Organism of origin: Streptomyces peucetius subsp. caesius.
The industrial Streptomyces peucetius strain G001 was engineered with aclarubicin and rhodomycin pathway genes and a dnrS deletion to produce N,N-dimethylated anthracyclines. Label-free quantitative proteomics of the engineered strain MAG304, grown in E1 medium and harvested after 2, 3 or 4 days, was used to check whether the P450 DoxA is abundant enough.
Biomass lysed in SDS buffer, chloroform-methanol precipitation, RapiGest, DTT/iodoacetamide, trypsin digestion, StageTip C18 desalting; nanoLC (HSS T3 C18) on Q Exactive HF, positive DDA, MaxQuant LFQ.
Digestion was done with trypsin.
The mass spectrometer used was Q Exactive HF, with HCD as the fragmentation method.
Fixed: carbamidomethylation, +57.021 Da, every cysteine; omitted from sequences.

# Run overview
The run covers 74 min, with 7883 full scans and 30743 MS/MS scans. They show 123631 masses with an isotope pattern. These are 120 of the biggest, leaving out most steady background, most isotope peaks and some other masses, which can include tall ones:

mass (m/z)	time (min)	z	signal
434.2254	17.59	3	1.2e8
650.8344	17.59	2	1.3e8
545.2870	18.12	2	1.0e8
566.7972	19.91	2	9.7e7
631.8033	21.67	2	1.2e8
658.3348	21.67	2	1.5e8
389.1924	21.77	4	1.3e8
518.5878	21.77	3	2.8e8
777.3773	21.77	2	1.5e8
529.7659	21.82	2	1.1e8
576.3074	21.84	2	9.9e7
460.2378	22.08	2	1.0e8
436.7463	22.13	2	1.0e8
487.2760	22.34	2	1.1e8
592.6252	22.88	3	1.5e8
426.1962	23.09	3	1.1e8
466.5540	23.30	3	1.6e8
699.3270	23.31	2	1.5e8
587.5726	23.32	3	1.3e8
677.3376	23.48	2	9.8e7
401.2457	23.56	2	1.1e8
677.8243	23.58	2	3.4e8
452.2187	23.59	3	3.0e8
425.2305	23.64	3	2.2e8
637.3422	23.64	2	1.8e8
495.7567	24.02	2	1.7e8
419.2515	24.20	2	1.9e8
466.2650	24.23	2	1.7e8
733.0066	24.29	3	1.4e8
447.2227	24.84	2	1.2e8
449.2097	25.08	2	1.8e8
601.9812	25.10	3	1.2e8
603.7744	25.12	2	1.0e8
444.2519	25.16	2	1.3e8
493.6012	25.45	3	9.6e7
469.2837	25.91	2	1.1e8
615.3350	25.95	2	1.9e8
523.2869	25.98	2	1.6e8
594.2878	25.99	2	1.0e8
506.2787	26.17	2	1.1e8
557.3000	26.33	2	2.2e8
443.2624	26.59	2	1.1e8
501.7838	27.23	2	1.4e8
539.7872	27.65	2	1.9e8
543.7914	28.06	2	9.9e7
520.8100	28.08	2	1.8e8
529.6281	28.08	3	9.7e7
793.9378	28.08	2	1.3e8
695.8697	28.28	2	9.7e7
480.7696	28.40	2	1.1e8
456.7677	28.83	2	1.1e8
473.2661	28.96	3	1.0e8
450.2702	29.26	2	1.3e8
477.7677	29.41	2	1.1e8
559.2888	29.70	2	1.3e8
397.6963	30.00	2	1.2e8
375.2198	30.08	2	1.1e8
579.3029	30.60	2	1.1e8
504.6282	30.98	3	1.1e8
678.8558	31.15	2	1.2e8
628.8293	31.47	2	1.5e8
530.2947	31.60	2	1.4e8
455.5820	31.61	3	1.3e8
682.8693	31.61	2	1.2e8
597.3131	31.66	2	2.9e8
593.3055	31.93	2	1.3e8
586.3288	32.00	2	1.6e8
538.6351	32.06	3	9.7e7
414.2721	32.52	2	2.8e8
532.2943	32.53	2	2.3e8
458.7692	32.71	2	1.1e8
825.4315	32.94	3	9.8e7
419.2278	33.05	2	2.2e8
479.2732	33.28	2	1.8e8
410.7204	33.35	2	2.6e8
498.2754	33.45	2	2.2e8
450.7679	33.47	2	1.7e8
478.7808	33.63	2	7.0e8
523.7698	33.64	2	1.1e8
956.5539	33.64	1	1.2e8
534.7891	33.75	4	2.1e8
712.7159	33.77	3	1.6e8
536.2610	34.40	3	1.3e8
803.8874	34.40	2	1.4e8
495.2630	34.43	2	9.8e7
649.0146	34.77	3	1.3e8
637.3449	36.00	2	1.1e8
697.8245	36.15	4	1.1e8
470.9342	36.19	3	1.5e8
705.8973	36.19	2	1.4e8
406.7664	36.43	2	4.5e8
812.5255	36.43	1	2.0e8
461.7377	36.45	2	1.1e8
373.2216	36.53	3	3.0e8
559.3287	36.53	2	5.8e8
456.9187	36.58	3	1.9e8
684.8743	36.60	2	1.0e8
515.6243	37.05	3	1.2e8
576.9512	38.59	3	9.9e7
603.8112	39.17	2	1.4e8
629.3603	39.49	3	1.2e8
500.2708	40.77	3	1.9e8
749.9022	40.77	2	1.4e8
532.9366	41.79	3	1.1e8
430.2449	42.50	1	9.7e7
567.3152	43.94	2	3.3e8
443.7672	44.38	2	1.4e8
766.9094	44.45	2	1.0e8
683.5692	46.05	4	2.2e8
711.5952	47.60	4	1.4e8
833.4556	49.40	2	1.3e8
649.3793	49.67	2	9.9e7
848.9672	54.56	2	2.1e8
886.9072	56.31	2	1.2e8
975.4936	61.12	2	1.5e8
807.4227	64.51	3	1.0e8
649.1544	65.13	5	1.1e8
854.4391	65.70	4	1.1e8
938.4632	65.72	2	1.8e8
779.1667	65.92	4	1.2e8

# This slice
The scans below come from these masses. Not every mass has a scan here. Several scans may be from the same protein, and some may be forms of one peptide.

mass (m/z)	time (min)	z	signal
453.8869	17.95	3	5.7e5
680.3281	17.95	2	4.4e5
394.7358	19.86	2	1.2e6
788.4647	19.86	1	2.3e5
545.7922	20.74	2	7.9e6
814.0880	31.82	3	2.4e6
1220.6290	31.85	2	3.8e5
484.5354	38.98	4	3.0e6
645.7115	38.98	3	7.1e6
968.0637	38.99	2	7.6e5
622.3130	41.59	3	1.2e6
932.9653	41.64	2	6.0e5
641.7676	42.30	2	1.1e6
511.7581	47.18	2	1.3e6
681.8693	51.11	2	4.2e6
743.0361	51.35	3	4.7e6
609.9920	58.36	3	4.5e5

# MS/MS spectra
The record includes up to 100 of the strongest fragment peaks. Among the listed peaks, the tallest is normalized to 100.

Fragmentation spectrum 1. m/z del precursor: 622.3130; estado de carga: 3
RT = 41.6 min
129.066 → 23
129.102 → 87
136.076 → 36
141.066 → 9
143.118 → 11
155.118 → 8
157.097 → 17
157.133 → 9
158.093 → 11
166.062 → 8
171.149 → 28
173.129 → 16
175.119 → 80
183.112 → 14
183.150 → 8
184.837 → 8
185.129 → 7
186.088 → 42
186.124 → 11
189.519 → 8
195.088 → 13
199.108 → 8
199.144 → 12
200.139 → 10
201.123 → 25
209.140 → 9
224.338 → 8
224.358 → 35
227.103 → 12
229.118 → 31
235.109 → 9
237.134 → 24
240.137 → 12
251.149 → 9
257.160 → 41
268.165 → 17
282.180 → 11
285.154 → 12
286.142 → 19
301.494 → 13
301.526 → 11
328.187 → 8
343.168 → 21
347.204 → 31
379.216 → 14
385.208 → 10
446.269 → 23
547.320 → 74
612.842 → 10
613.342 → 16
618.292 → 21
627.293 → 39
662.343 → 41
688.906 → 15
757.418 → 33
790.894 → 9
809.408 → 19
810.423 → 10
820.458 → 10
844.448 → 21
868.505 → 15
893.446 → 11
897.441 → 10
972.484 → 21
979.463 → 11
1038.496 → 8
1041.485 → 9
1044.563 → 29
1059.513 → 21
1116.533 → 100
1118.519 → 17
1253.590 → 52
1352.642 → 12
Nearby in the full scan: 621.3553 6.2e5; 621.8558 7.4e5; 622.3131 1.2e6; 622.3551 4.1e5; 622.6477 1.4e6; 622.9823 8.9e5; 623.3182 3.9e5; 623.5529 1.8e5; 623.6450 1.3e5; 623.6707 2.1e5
ID: AGGVEVVHGSYFDTVTAR
Probability correct: 0.99
Identified fragments: b2 (129.066) | GV-CO internal (129.102) | Y immonium (136.076) | GV internal (157.097) | a3 (158.093) | VV-CO internal (171.149) | TV-CO internal (173.129) | y1 (175.119) | TV-H2O internal (183.112) | b3 (186.088) | HG internal (195.088) | VV internal (199.144) | TV internal (201.123) | VH-CO internal (209.140) | VE internal (229.118) | VH internal (237.134) | a4 (257.160) | b4 (285.154) | GVE internal (286.142) | VEV internal (328.187) | y3 (347.204) | GVEV internal (385.208) | y4 (446.269) | y5 (547.320) | y11-H2O(2+) (618.292) | y11(2+) (627.293) | y6 (662.343) | y14(2+) (790.894) | y7 (809.408) | b10 (893.446) | y17(2+) (897.441) | y8 (972.484) | b11-H2O (1038.496) | y9-H2O (1041.485) | y9 (1059.513) | y10 (1116.533) | y11 (1253.590) | y12 (1352.642)

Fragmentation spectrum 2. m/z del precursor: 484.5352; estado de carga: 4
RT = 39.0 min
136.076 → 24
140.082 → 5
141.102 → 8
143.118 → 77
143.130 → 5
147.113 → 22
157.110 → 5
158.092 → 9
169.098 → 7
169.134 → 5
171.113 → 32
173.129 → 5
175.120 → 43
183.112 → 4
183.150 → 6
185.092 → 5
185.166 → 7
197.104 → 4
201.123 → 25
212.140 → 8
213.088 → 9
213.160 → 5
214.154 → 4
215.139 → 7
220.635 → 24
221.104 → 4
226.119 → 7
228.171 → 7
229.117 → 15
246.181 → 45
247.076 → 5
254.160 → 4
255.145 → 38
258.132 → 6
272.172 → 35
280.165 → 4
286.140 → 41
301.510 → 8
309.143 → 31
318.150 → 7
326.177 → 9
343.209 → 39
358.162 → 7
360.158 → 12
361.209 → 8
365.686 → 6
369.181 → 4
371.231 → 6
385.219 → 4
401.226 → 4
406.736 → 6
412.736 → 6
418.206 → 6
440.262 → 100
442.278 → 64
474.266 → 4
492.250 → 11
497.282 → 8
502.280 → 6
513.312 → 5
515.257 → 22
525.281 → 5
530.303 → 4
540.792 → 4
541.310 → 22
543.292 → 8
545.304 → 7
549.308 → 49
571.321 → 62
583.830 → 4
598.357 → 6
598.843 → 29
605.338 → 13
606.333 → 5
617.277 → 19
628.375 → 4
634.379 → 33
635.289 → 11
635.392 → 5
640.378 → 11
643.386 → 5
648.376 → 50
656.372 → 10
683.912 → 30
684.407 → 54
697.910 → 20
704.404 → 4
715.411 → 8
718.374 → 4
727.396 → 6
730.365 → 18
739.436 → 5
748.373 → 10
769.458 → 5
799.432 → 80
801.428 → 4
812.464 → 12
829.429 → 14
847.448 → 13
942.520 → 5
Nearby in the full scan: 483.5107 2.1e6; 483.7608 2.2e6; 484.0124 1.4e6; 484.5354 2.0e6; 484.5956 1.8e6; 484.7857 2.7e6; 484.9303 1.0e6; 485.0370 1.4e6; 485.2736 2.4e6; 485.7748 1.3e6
ID: RVEASLIGRDVVVTPAPR
Probability correct: 0.99
Identified fragments: y1-H2O (157.110) | y1-NH3 (158.092) | y1 (175.120) | y4(2+) (220.635) | y2-H2O (254.160) | y2-NH3 (255.145) | y2 (272.172) | y3 (343.209) | SLIG internal (371.231) | b3 (385.219) | y4 (440.262) | b5-H2O (525.281) | b10-NH3(2+) (540.792) | y5 (541.310) | b5 (543.292) | b10(2+) (549.308) | b11(2+) (598.843) | a6 (628.375) | y6 (640.378) | b12(2+) (648.376) | b6 (656.372) | b13(2+) (697.910) | b7 (769.458)
Likely co-fragmented peptide: GRPEFNKLTPLYPQDR (4+, m/z 483.51): y3 (418.206) | y4 (515.257) | b7 (829.429) | b8 (942.520)

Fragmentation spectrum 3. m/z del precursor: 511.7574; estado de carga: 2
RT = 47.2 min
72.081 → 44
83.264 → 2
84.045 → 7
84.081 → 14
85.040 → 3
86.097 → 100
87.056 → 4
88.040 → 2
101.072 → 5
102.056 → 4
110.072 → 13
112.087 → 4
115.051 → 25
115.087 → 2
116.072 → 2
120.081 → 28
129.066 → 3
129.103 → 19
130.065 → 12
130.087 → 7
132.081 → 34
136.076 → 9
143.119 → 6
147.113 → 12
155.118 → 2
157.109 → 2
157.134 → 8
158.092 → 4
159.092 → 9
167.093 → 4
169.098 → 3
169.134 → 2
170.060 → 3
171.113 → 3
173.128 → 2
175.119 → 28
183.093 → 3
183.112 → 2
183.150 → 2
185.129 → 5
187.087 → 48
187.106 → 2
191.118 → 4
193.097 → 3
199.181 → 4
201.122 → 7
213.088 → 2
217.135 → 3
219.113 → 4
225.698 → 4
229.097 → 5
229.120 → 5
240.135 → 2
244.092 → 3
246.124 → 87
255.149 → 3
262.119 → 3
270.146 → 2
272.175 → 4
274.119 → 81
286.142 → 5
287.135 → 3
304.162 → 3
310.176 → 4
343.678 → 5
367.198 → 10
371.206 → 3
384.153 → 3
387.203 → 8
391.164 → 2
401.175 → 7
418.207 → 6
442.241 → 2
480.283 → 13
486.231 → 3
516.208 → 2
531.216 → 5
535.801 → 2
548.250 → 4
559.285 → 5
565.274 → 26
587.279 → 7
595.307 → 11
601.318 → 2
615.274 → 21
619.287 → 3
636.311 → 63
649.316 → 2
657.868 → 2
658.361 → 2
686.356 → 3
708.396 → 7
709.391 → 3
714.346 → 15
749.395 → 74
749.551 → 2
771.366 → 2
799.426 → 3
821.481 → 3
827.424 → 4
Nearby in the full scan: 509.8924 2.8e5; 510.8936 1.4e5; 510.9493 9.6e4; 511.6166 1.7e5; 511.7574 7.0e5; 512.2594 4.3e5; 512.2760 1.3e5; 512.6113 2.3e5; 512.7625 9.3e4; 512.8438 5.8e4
ID: SWLAFNER
Probability correct: 0.99
Identified fragments: E-H2O immonium (84.045) | L/I immonium (86.097) | N immonium (87.056) | E immonium (102.056) | R-NH3 immonium (112.087) | F immonium (120.081) | y1-H2O (157.109) | LA-CO internal (157.134) | y1-NH3 (158.092) | W immonium (159.092) | y1 (175.119) | LA internal (185.129) | AF-CO internal (191.118) | AF internal (219.113) | NE internal (244.092) | a2 (246.124) | FN internal (262.119) | b2 (274.119) | y2-NH3 (287.135) | y2 (304.162) | WLA internal (371.206) | b3 (387.203) | FNE internal (391.164) | y3-NH3 (401.175) | y3 (418.207) | y4-NH3 (548.250) | y4 (565.274) | y5-NH3 (619.287) | y5 (636.311) | y6 (749.395)

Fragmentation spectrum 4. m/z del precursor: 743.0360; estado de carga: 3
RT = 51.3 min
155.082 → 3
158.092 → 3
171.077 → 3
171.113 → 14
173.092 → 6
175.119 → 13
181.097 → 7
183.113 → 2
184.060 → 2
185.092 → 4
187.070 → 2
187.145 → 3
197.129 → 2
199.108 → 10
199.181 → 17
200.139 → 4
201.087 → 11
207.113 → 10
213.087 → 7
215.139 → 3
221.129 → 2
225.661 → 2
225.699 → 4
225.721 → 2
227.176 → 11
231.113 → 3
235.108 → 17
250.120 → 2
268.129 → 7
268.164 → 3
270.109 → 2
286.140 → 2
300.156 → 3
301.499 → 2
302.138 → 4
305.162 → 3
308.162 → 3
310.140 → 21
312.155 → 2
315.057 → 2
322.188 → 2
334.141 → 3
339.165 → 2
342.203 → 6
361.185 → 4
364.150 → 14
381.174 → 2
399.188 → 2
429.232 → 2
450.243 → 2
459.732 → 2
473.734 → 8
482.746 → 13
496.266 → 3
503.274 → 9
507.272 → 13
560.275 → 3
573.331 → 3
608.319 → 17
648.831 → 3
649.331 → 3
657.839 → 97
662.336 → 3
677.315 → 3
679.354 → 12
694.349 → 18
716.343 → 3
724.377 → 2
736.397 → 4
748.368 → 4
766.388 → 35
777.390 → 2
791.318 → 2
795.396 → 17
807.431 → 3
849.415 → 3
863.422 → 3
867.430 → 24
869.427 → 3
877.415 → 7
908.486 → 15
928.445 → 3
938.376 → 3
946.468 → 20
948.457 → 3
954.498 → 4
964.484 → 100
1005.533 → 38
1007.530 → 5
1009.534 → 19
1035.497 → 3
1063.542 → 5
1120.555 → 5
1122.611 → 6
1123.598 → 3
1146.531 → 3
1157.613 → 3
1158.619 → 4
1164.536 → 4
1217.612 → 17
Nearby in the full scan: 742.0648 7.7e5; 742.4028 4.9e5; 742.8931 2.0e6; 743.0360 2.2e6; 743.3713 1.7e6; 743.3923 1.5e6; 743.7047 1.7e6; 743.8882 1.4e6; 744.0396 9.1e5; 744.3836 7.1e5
ID: LLDSTGEFTAEVPTSATGQFR
Probability correct: 0.99
Identified fragments: y1-NH3 (158.092) | y1 (175.119) | a2 (199.181) | b2 (227.176) | PTS-H2O internal (268.129) | PTS internal (286.140) | AEV internal (300.156) | y2-NH3 (305.162) | y2 (322.188) | GEF internal (334.141) | b3 (342.203) | b4 (429.232) | y3 (450.243) | y9-H2O(2+) (473.734) | y9(2+) (482.746) | y4 (507.272) | y5 (608.319) | y6-NH3 (662.336) | y6 (679.354) | b7 (716.343) | y7-H2O (748.368) | y7 (766.388) | y16(2+) (849.415) | b8 (863.422) | y8 (867.430) | b9-H2O (946.468) | y9 (964.484) | b10 (1035.497) | y10 (1063.542) | b11-H2O (1146.531) | b11 (1164.536)

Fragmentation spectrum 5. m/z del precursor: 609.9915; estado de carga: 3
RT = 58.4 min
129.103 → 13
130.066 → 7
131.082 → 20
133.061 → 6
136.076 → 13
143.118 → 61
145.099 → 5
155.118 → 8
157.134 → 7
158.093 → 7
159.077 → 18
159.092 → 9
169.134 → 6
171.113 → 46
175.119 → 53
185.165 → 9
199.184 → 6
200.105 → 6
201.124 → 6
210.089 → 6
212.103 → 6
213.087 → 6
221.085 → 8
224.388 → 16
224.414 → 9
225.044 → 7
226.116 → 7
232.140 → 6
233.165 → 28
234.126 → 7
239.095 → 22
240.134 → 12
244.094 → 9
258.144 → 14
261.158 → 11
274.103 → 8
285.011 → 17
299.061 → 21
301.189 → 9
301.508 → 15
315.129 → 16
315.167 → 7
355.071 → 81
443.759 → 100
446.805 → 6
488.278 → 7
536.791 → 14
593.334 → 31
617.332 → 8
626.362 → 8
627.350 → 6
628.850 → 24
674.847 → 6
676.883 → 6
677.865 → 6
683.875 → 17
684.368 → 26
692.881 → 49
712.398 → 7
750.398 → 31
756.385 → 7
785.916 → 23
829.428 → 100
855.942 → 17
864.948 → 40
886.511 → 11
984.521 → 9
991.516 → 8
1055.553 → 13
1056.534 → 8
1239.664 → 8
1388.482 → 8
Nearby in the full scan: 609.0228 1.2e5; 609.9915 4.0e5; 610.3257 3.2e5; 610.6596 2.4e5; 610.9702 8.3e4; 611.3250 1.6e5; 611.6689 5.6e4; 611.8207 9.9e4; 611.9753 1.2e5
ID: VASADQAIADLRELAER
Probability correct: 0.99
Identified fragments: AS-CO internal (131.082) | a2 (143.118) | y1-NH3 (158.093) | AS internal (159.077) | b2 (171.113) | y1 (175.119) | QA internal (200.105) | b3-H2O (240.134) | DQ internal (244.094) | b3 (258.144) | SAD internal (274.103) | ADQ internal (315.129) | y7(2+) (443.759) | y4 (488.278) | y9(2+) (536.791) | y10(2+) (593.334) | y5 (617.332) | y11(2+) (628.850) | y12-H2O(2+) (683.875) | y12-NH3(2+) (684.368) | y12(2+) (692.881) | y13(2+) (750.398) | b8 (756.385) | y14(2+) (785.916) | y15(2+) (829.428) | y16-H2O(2+) (855.942) | y16(2+) (864.948) | y7 (886.511) | y8-NH3 (984.521) | y11-NH3 (1239.664)

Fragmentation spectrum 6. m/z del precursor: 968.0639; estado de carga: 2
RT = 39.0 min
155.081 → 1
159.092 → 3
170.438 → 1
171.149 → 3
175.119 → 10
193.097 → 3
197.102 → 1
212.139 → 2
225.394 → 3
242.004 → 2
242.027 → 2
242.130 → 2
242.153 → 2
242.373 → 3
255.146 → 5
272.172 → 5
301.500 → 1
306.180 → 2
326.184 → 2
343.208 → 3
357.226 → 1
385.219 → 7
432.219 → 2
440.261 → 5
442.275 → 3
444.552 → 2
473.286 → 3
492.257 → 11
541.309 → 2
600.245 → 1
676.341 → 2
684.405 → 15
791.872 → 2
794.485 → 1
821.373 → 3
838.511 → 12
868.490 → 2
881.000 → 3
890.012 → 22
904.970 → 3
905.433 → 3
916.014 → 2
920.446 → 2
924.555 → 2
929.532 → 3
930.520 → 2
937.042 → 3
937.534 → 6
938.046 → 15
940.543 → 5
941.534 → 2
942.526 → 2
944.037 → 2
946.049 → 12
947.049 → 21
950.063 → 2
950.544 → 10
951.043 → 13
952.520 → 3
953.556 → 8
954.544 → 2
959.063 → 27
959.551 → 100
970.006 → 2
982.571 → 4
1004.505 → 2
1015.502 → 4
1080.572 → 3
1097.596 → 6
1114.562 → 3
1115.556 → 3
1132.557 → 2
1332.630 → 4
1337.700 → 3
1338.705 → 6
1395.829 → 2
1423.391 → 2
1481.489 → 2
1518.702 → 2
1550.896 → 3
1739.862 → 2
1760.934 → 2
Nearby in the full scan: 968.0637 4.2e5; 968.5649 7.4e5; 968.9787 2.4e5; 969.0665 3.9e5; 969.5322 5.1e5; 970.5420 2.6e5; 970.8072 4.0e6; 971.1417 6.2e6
The same neutral mass as scan 2, in a different charge state and at about the same time. Shared peaks include that scan's b3, y1, y2, y3, y4 and y5.
ID: RVEASLIGRDVVVTPAPR
Probability correct: 0.99
Identified fragments: y1 (175.119) | y2-NH3 (255.146) | y2 (272.172) | y3-NH3 (326.184) | y3 (343.208) | a3 (357.226) | b3 (385.219) | y4 (440.261) | y5 (541.309) | y8 (838.511) | b17(2+) (881.000) | y17(2+) (890.012) | y9 (953.556) | prec-H2O(2+) (959.063) | prec-NH3(2+) (959.551) | b9 (982.571) | b10-NH3 (1080.572) | b10 (1097.596) | y15 (1550.896)

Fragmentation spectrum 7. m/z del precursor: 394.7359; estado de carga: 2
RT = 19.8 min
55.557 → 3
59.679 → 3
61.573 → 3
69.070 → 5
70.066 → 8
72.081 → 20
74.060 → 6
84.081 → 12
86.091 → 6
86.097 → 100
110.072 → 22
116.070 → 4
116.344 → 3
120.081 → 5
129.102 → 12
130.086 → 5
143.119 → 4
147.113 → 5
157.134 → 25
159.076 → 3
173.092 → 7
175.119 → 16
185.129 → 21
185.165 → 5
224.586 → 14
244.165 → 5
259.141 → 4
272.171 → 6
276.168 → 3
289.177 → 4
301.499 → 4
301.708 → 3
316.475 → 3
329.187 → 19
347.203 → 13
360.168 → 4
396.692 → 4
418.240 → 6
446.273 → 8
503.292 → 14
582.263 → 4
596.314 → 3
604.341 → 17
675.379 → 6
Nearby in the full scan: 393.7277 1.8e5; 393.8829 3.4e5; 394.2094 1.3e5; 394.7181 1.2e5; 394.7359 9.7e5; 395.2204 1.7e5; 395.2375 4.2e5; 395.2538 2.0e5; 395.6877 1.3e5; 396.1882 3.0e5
ID: IATGVATR
Probability correct: 0.99
Identified fragments: V immonium (72.081) | T immonium (74.060) | L/I immonium (86.097) | a2 (157.134) | TG internal (159.076) | AT internal (173.092) | y1 (175.119) | b2 (185.129) | y2-NH3 (259.141) | y2 (276.168) | y3 (347.203) | y4 (446.273) | y5 (503.292) | y6 (604.341) | y7 (675.379)

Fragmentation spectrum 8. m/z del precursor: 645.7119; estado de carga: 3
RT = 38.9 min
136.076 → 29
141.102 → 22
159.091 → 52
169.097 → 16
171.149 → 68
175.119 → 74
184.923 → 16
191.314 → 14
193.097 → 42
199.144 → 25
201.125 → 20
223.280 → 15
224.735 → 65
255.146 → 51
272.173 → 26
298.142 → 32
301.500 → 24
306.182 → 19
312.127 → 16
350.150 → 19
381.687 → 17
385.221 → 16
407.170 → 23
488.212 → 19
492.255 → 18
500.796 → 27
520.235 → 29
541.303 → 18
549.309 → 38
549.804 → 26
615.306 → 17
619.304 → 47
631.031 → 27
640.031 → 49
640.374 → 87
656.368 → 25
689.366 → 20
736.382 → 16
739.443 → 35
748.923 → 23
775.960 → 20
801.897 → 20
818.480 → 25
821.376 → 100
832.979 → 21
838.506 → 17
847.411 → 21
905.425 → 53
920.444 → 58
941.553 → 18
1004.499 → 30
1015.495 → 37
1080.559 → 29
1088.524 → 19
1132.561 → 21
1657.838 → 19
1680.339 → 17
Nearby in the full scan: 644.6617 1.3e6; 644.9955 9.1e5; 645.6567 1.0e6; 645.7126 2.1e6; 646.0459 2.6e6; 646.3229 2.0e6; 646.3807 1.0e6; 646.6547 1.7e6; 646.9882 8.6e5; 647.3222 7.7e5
Same neutral mass as scan 6, in a different charge state and at about the same time. Shared peaks include that scan's b3, y1, y2, y5 and y8.
ID: RVEASLIGRDVVVTPAPR
Probability correct: 0.90
Identified fragments: y1 (175.119) | y2-NH3 (255.146) | y2 (272.173) | b3 (385.221) | y5 (541.303) | b10(2+) (549.309) | prec-NH3(3+) (640.031) | y6 (640.374) | b6 (656.368) | y7 (739.443) | y15(2+) (775.960) | y8 (838.506) | b10-NH3 (1080.559)

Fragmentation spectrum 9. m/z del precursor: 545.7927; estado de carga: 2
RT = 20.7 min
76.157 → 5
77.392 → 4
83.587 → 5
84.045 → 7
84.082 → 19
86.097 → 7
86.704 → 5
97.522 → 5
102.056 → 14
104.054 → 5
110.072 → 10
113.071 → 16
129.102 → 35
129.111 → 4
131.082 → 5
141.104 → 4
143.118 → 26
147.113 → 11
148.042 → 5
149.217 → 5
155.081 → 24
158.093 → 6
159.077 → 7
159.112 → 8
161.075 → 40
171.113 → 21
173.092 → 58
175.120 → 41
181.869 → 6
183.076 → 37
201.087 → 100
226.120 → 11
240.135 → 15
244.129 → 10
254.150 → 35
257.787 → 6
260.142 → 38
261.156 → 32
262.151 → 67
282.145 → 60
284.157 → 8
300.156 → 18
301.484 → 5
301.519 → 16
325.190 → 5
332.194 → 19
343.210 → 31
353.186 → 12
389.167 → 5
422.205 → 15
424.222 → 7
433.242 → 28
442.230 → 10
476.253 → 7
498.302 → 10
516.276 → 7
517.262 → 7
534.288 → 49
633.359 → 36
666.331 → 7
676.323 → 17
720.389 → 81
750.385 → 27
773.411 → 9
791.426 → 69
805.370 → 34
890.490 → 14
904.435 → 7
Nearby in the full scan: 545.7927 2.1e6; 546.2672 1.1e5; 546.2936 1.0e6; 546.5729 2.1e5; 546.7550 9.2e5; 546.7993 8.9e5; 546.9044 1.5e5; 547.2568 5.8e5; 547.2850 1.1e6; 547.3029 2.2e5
ID: EAVASVTTANK
Probability correct: 0.99
Identified fragments: E-H2O immonium (84.045) | K-NH3 immonium (84.082) | a1 (102.056) | y1-H2O (129.102) | AS-CO internal (131.082) | AV-CO internal (143.118) | y1 (147.113) | AS internal (159.077) | AV internal (171.113) | a2 (173.092) | b2-H2O (183.076) | b2 (201.087) | y2-NH3 (244.129) | y2 (261.156) | b3-H2O (282.145) | b3 (300.156) | y3 (332.194) | b4-H2O (353.186) | y4 (433.242) | y5-H2O (516.276) | y5-NH3 (517.262) | y5 (534.288) | y6 (633.359) | y7 (720.389) | y8-H2O (773.411) | y8 (791.426) | y9 (890.490)

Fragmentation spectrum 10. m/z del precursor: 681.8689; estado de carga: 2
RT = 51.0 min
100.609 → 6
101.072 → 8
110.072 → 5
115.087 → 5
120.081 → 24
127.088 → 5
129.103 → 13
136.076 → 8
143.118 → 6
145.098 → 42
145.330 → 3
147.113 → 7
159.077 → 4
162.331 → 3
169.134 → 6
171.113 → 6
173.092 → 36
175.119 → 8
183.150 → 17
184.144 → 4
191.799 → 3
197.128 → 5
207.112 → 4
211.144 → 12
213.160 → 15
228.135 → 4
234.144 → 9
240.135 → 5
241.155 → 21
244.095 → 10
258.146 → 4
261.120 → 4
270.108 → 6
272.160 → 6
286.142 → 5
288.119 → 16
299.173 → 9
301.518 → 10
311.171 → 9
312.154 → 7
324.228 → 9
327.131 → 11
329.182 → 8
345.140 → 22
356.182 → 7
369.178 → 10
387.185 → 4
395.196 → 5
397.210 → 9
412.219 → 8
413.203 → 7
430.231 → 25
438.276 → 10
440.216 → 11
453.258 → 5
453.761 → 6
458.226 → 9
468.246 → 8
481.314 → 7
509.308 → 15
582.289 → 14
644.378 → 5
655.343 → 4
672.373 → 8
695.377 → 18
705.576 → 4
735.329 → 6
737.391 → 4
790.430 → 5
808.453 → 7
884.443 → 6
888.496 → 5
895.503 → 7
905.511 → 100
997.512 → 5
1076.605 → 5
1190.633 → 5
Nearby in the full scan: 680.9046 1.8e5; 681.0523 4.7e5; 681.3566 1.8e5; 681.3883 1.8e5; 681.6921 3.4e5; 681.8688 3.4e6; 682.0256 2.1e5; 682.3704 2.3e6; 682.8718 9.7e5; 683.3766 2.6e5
ID: TADGLPILNAYSK
Probability correct: 0.99
Identified fragments: y1-H2O (129.103) | Y immonium (136.076) | GL-CO internal (143.118) | a2 (145.098) | y1 (147.113) | GL internal (171.113) | b2 (173.092) | LP-CO internal (183.150) | LP internal (211.144) | LN internal (228.135) | y2 (234.144) | ADG internal (244.095) | b3-H2O (270.108) | DGL internal (286.142) | b3 (288.119) | LNA internal (299.173) | LPI internal (324.228) | b4-H2O (327.131) | b4 (345.140) | y3 (397.210) | a5 (430.231) | b5-H2O (440.216) | y8(2+) (453.258) | b5 (458.226) | y4 (468.246) | PILNA internal (509.308) | y5 (582.289) | PILNAY internal (672.373) | y6 (695.377) | y7 (808.453) | y8 (905.511) | y11 (1190.633)

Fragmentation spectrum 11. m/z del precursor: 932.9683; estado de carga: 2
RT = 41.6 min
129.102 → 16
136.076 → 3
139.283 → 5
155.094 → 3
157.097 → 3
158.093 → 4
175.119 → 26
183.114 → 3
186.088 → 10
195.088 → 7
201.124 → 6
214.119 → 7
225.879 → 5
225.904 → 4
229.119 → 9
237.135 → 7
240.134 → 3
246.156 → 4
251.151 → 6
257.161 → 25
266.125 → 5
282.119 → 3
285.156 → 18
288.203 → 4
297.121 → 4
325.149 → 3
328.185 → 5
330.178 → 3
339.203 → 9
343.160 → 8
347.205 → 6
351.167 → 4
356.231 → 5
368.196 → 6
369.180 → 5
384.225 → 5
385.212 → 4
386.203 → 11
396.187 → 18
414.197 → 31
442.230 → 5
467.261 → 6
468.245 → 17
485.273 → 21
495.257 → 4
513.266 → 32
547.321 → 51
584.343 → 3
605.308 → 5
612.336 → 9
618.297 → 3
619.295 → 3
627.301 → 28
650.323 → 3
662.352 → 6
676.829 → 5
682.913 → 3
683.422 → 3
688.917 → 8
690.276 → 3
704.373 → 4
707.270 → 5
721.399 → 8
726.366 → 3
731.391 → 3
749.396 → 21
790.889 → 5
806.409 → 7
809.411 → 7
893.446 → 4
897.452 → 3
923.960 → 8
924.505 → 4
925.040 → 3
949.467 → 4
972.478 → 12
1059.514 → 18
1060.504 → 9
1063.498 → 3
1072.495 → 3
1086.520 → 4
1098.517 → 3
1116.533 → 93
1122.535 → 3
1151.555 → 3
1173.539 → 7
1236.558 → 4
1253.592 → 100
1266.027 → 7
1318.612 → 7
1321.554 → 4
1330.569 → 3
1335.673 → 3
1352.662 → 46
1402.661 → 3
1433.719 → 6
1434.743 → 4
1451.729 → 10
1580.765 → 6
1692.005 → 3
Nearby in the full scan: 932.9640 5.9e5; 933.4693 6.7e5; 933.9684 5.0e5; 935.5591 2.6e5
Same neutral mass as scan 1, in a different charge state and at about the same time. Recurring here: that scan's y8, y9, y10, y11, y11(2+), y12, y14(2+) and y17(2+).
ID: AGGVEVVHGSYFDTVTAR
Probability correct: 0.99
Identified fragments: GV-CO internal (129.102) | Y immonium (136.076) | GV internal (157.097) | a3 (158.093) | y1 (175.119) | TV-H2O internal (183.114) | b3 (186.088) | HG internal (195.088) | TV internal (201.124) | GGV internal (214.119) | VE internal (229.119) | VH internal (237.135) | y2 (246.156) | a4 (257.161) | HGS internal (282.119) | b4 (285.156) | VEV internal (328.185) | y3-NH3 (330.178) | GGVE internal (343.160) | y3 (347.205) | a5 (386.203) | b5-H2O (396.187) | b5 (414.197) | a6 (485.273) | b6-H2O (495.257) | b6 (513.266) | y5 (547.321) | a7 (584.343) | b7 (612.336) | y11-H2O(2+) (618.297) | y11(2+) (627.301) | y6 (662.352) | y12(2+) (676.829) | a8 (721.399) | y13(2+) (726.366) | b8-H2O (731.391) | b8 (749.396) | y14(2+) (790.889) | b9 (806.409) | y7 (809.411) | b10 (893.446) | y17(2+) (897.452) | prec-H2O(2+) (923.960) | y8 (972.478) | y9 (1059.514) | y10-H2O (1098.517) | y10 (1116.533) | y11-NH3 (1236.558) | y11 (1253.592) | b13 (1318.612) | y12 (1352.662) | y13-H2O (1433.719) | y13 (1451.729) | y14 (1580.765)

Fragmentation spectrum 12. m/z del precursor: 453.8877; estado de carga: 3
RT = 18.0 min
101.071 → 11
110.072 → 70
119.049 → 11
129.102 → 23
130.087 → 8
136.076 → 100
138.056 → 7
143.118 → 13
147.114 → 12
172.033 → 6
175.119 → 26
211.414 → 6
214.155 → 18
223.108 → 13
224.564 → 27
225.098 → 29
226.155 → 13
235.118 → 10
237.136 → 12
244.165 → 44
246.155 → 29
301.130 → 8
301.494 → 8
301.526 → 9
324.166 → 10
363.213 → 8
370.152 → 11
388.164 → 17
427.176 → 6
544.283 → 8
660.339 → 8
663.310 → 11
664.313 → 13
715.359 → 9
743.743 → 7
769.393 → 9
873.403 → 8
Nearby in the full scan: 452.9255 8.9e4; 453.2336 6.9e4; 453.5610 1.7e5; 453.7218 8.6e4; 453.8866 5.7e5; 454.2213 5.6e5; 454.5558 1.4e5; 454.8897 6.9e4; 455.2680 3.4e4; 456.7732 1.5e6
ID: YSHVGTGNYHPK
Probability correct: 0.90
Identified fragments: H immonium (110.072) | y1-H2O (129.102) | y1-NH3 (130.087) | Y immonium (136.076) | y1 (147.114) | a2 (223.108) | SH internal (225.098) | y2-H2O (226.155) | b4-H2O(2+) (235.118) | HV internal (237.136) | y2 (244.165) | YH internal (301.130) | SHV internal (324.166) | b3-H2O (370.152) | b3 (388.164) | y4 (544.283) | y6 (715.359)

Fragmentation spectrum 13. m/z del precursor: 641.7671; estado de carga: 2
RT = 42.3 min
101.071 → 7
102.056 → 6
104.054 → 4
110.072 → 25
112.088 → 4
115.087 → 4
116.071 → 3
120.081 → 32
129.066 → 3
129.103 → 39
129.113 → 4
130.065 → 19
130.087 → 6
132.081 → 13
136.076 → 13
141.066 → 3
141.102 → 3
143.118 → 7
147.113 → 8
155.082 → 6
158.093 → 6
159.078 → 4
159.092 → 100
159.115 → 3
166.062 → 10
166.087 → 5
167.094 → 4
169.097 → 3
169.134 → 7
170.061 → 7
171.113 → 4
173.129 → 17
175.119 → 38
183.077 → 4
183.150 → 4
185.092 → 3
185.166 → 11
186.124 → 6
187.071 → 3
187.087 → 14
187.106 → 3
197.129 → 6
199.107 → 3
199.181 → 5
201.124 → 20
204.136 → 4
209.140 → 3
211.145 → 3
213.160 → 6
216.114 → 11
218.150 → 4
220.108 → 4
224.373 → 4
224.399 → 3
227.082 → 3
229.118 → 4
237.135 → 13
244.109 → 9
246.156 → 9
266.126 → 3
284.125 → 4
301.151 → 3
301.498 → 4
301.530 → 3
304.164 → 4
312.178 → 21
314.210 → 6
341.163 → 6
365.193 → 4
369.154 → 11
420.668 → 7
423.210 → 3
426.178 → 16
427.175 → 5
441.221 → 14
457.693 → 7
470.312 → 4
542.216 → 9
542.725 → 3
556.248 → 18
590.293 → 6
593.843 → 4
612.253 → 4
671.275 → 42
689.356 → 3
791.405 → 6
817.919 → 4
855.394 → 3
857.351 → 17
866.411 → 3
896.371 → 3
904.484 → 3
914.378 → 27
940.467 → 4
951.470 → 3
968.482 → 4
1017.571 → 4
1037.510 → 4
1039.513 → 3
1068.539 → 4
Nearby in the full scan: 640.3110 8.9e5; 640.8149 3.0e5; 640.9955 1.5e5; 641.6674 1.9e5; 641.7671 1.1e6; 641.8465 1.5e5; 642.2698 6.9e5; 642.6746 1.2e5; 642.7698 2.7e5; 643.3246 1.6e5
ID: [Gln->pyro-Glu]-QAWGWDDEHR
Probability correct: 0.99
Identified fragments: Q immonium (101.071) | E immonium (102.056) | H immonium (110.072) | R-NH3 immonium (112.088) | R immonium (129.113) | a2 (155.082) | y1-NH3 (158.093) | W immonium (159.092) | y1 (175.119) | b2 (183.077) | WG-CO internal (216.114) | WG internal (244.109) | y2 (312.178) | a3 (341.163) | b3 (369.154) | y6-NH3(2+) (420.668) | y3-H2O (423.210) | b4 (426.178) | y3 (441.221) | y7(2+) (457.693) | y8-NH3(2+) (542.216) | y4 (556.248) | b5 (612.253) | y5 (671.275) | y6 (857.351) | y7-H2O (896.371) | y7 (914.378)

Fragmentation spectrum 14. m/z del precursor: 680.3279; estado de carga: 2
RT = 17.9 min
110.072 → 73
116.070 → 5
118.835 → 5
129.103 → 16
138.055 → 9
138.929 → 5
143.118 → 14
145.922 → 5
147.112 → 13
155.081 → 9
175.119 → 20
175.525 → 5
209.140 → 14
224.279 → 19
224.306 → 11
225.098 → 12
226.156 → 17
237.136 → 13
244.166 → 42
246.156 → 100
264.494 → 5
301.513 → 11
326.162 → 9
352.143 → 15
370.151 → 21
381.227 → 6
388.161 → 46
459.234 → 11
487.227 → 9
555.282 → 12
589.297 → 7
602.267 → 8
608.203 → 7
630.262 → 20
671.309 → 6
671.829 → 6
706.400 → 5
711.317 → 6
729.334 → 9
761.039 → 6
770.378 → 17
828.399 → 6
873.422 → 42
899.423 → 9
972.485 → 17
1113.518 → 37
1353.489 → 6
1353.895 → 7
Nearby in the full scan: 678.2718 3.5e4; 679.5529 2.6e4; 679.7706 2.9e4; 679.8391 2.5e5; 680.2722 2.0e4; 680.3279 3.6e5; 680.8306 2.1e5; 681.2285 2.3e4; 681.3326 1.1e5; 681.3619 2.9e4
The same neutral mass as scan 12, in a different charge state and at about the same time. Shared peaks include scan 12's b3, y1 and y2.
ID: YSHVGTGNYHPK
Probability correct: 0.99
Identified fragments: H immonium (110.072) | y1-H2O (129.103) | y1 (147.112) | y2-H2O (226.156) | y2 (244.166) | b3-H2O (370.151) | y3 (381.227) | b3 (388.161) | a4 (459.234) | b4 (487.227) | y10(2+) (555.282) | prec-H2O(2+) (671.309) | y8 (873.422) | y9 (972.485)

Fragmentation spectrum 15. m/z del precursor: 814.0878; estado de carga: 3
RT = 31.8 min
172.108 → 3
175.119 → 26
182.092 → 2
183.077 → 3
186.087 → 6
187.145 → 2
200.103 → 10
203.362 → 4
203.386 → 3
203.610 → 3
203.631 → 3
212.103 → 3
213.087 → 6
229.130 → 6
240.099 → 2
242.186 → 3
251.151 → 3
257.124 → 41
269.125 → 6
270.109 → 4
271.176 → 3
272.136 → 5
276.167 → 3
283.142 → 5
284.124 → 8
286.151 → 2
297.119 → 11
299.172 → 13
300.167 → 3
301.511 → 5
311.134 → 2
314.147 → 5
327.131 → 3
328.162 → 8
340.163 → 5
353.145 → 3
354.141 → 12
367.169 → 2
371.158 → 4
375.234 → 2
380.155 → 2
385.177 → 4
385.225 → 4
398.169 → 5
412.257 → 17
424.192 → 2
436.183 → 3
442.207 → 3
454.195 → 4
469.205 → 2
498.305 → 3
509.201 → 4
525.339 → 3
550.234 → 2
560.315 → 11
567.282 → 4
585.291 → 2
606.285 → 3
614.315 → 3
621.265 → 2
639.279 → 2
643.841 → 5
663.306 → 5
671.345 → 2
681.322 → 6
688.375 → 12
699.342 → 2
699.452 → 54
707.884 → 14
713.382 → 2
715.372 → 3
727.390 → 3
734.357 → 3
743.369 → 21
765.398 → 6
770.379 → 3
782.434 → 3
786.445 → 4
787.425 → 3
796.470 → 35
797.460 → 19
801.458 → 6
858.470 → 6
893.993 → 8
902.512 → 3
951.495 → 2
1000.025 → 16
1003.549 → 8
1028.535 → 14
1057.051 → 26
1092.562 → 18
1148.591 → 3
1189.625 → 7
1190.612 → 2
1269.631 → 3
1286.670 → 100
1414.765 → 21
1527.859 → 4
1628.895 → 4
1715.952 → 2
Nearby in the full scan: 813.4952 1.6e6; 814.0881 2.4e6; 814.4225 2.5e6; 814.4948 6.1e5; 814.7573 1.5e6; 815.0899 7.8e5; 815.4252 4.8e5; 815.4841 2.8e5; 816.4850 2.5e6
ID: GAQAGGPDASTIKPGETTIQGQVTR
Probability correct: 0.99
Identified fragments: AQ-CO internal (172.108) | y1 (175.119) | QG internal (186.087) | AQ internal (200.103) | GGP internal (212.103) | PD internal (213.087) | a3 (229.130) | b3-NH3 (240.099) | IK internal (242.186) | b3 (257.124) | GPD internal (270.109) | y2 (276.167) | AGGP internal (283.142) | PDA internal (284.124) | IQG internal (299.172) | a4 (300.167) | b4-NH3 (311.134) | QGQ internal (314.147) | GGPD internal (327.131) | b4 (328.162) | b5-H2O (367.169) | PDAS internal (371.158) | y3 (375.234) | b5 (385.177) | b6-H2O (424.192) | b6 (442.207) | y5 (560.315) | PDASTI internal (585.291) | y12(2+) (643.841) | y6-NH3 (671.345) | y6 (688.375) | y13(2+) (707.884) | y7 (801.458) | y16(2+) (858.470) | y17(2+) (893.993) | y8 (902.512) | y18(2+) (951.495) | y19(2+) (1000.025) | y9 (1003.549) | y20(2+) (1028.535) | y21(2+) (1057.051) | y22(2+) (1092.562) | y11 (1189.625) | y12-NH3 (1269.631) | y12 (1286.670) | y13 (1414.765) | y14 (1527.859) | y15 (1628.895) | y16 (1715.952)

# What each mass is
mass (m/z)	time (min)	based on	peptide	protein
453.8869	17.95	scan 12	YSHVGTGNYHPK	ppk
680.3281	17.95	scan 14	YSHVGTGNYHPK	ppk
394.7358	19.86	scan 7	IATGVATR	ppk
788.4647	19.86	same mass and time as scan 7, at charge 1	IATGVATR	ppk
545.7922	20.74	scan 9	EAVASVTTANK	-
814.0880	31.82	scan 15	GAQAGGPDASTIKPGETTIQGQVTR	DUF1416 domain-containing protein (A0ABY6I7M4)
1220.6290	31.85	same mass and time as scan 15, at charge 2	GAQAGGPDASTIKPGETTIQGQVTR	DUF1416 domain-containing protein (A0ABY6I7M4)
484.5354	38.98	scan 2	RVEASLIGRDVVVTPAPR	-
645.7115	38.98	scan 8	RVEASLIGRDVVVTPAPR	-
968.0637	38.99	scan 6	RVEASLIGRDVVVTPAPR	-
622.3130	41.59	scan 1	AGGVEVVHGSYFDTVTAR	-
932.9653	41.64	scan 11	AGGVEVVHGSYFDTVTAR	-
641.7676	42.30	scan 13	[Gln->pyro-Glu]-QAWGWDDEHR	-
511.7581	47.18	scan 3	SWLAFNER	ppk
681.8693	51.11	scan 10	TADGLPILNAYSK	-
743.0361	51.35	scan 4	LLDSTGEFTAEVPTSATGQFR	DUF1416 domain-containing protein (A0ABY6I7M4)
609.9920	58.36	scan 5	VASADQAIADLRELAER	-

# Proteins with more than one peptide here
- Scans 3, 7, 12 and 14: 3 peptides of Polyphosphate kinase (ppk, A0ABY6I7N9). These scans cover residues 69-76, 117-124 and 505-516 of its 743 residues.
- Scans 4 and 15: 2 peptides of DUF1416 domain-containing protein (OGH68_16880, A0ABY6I7M4). These scans cover residues 3-27 and 38-58 of its 95 residues.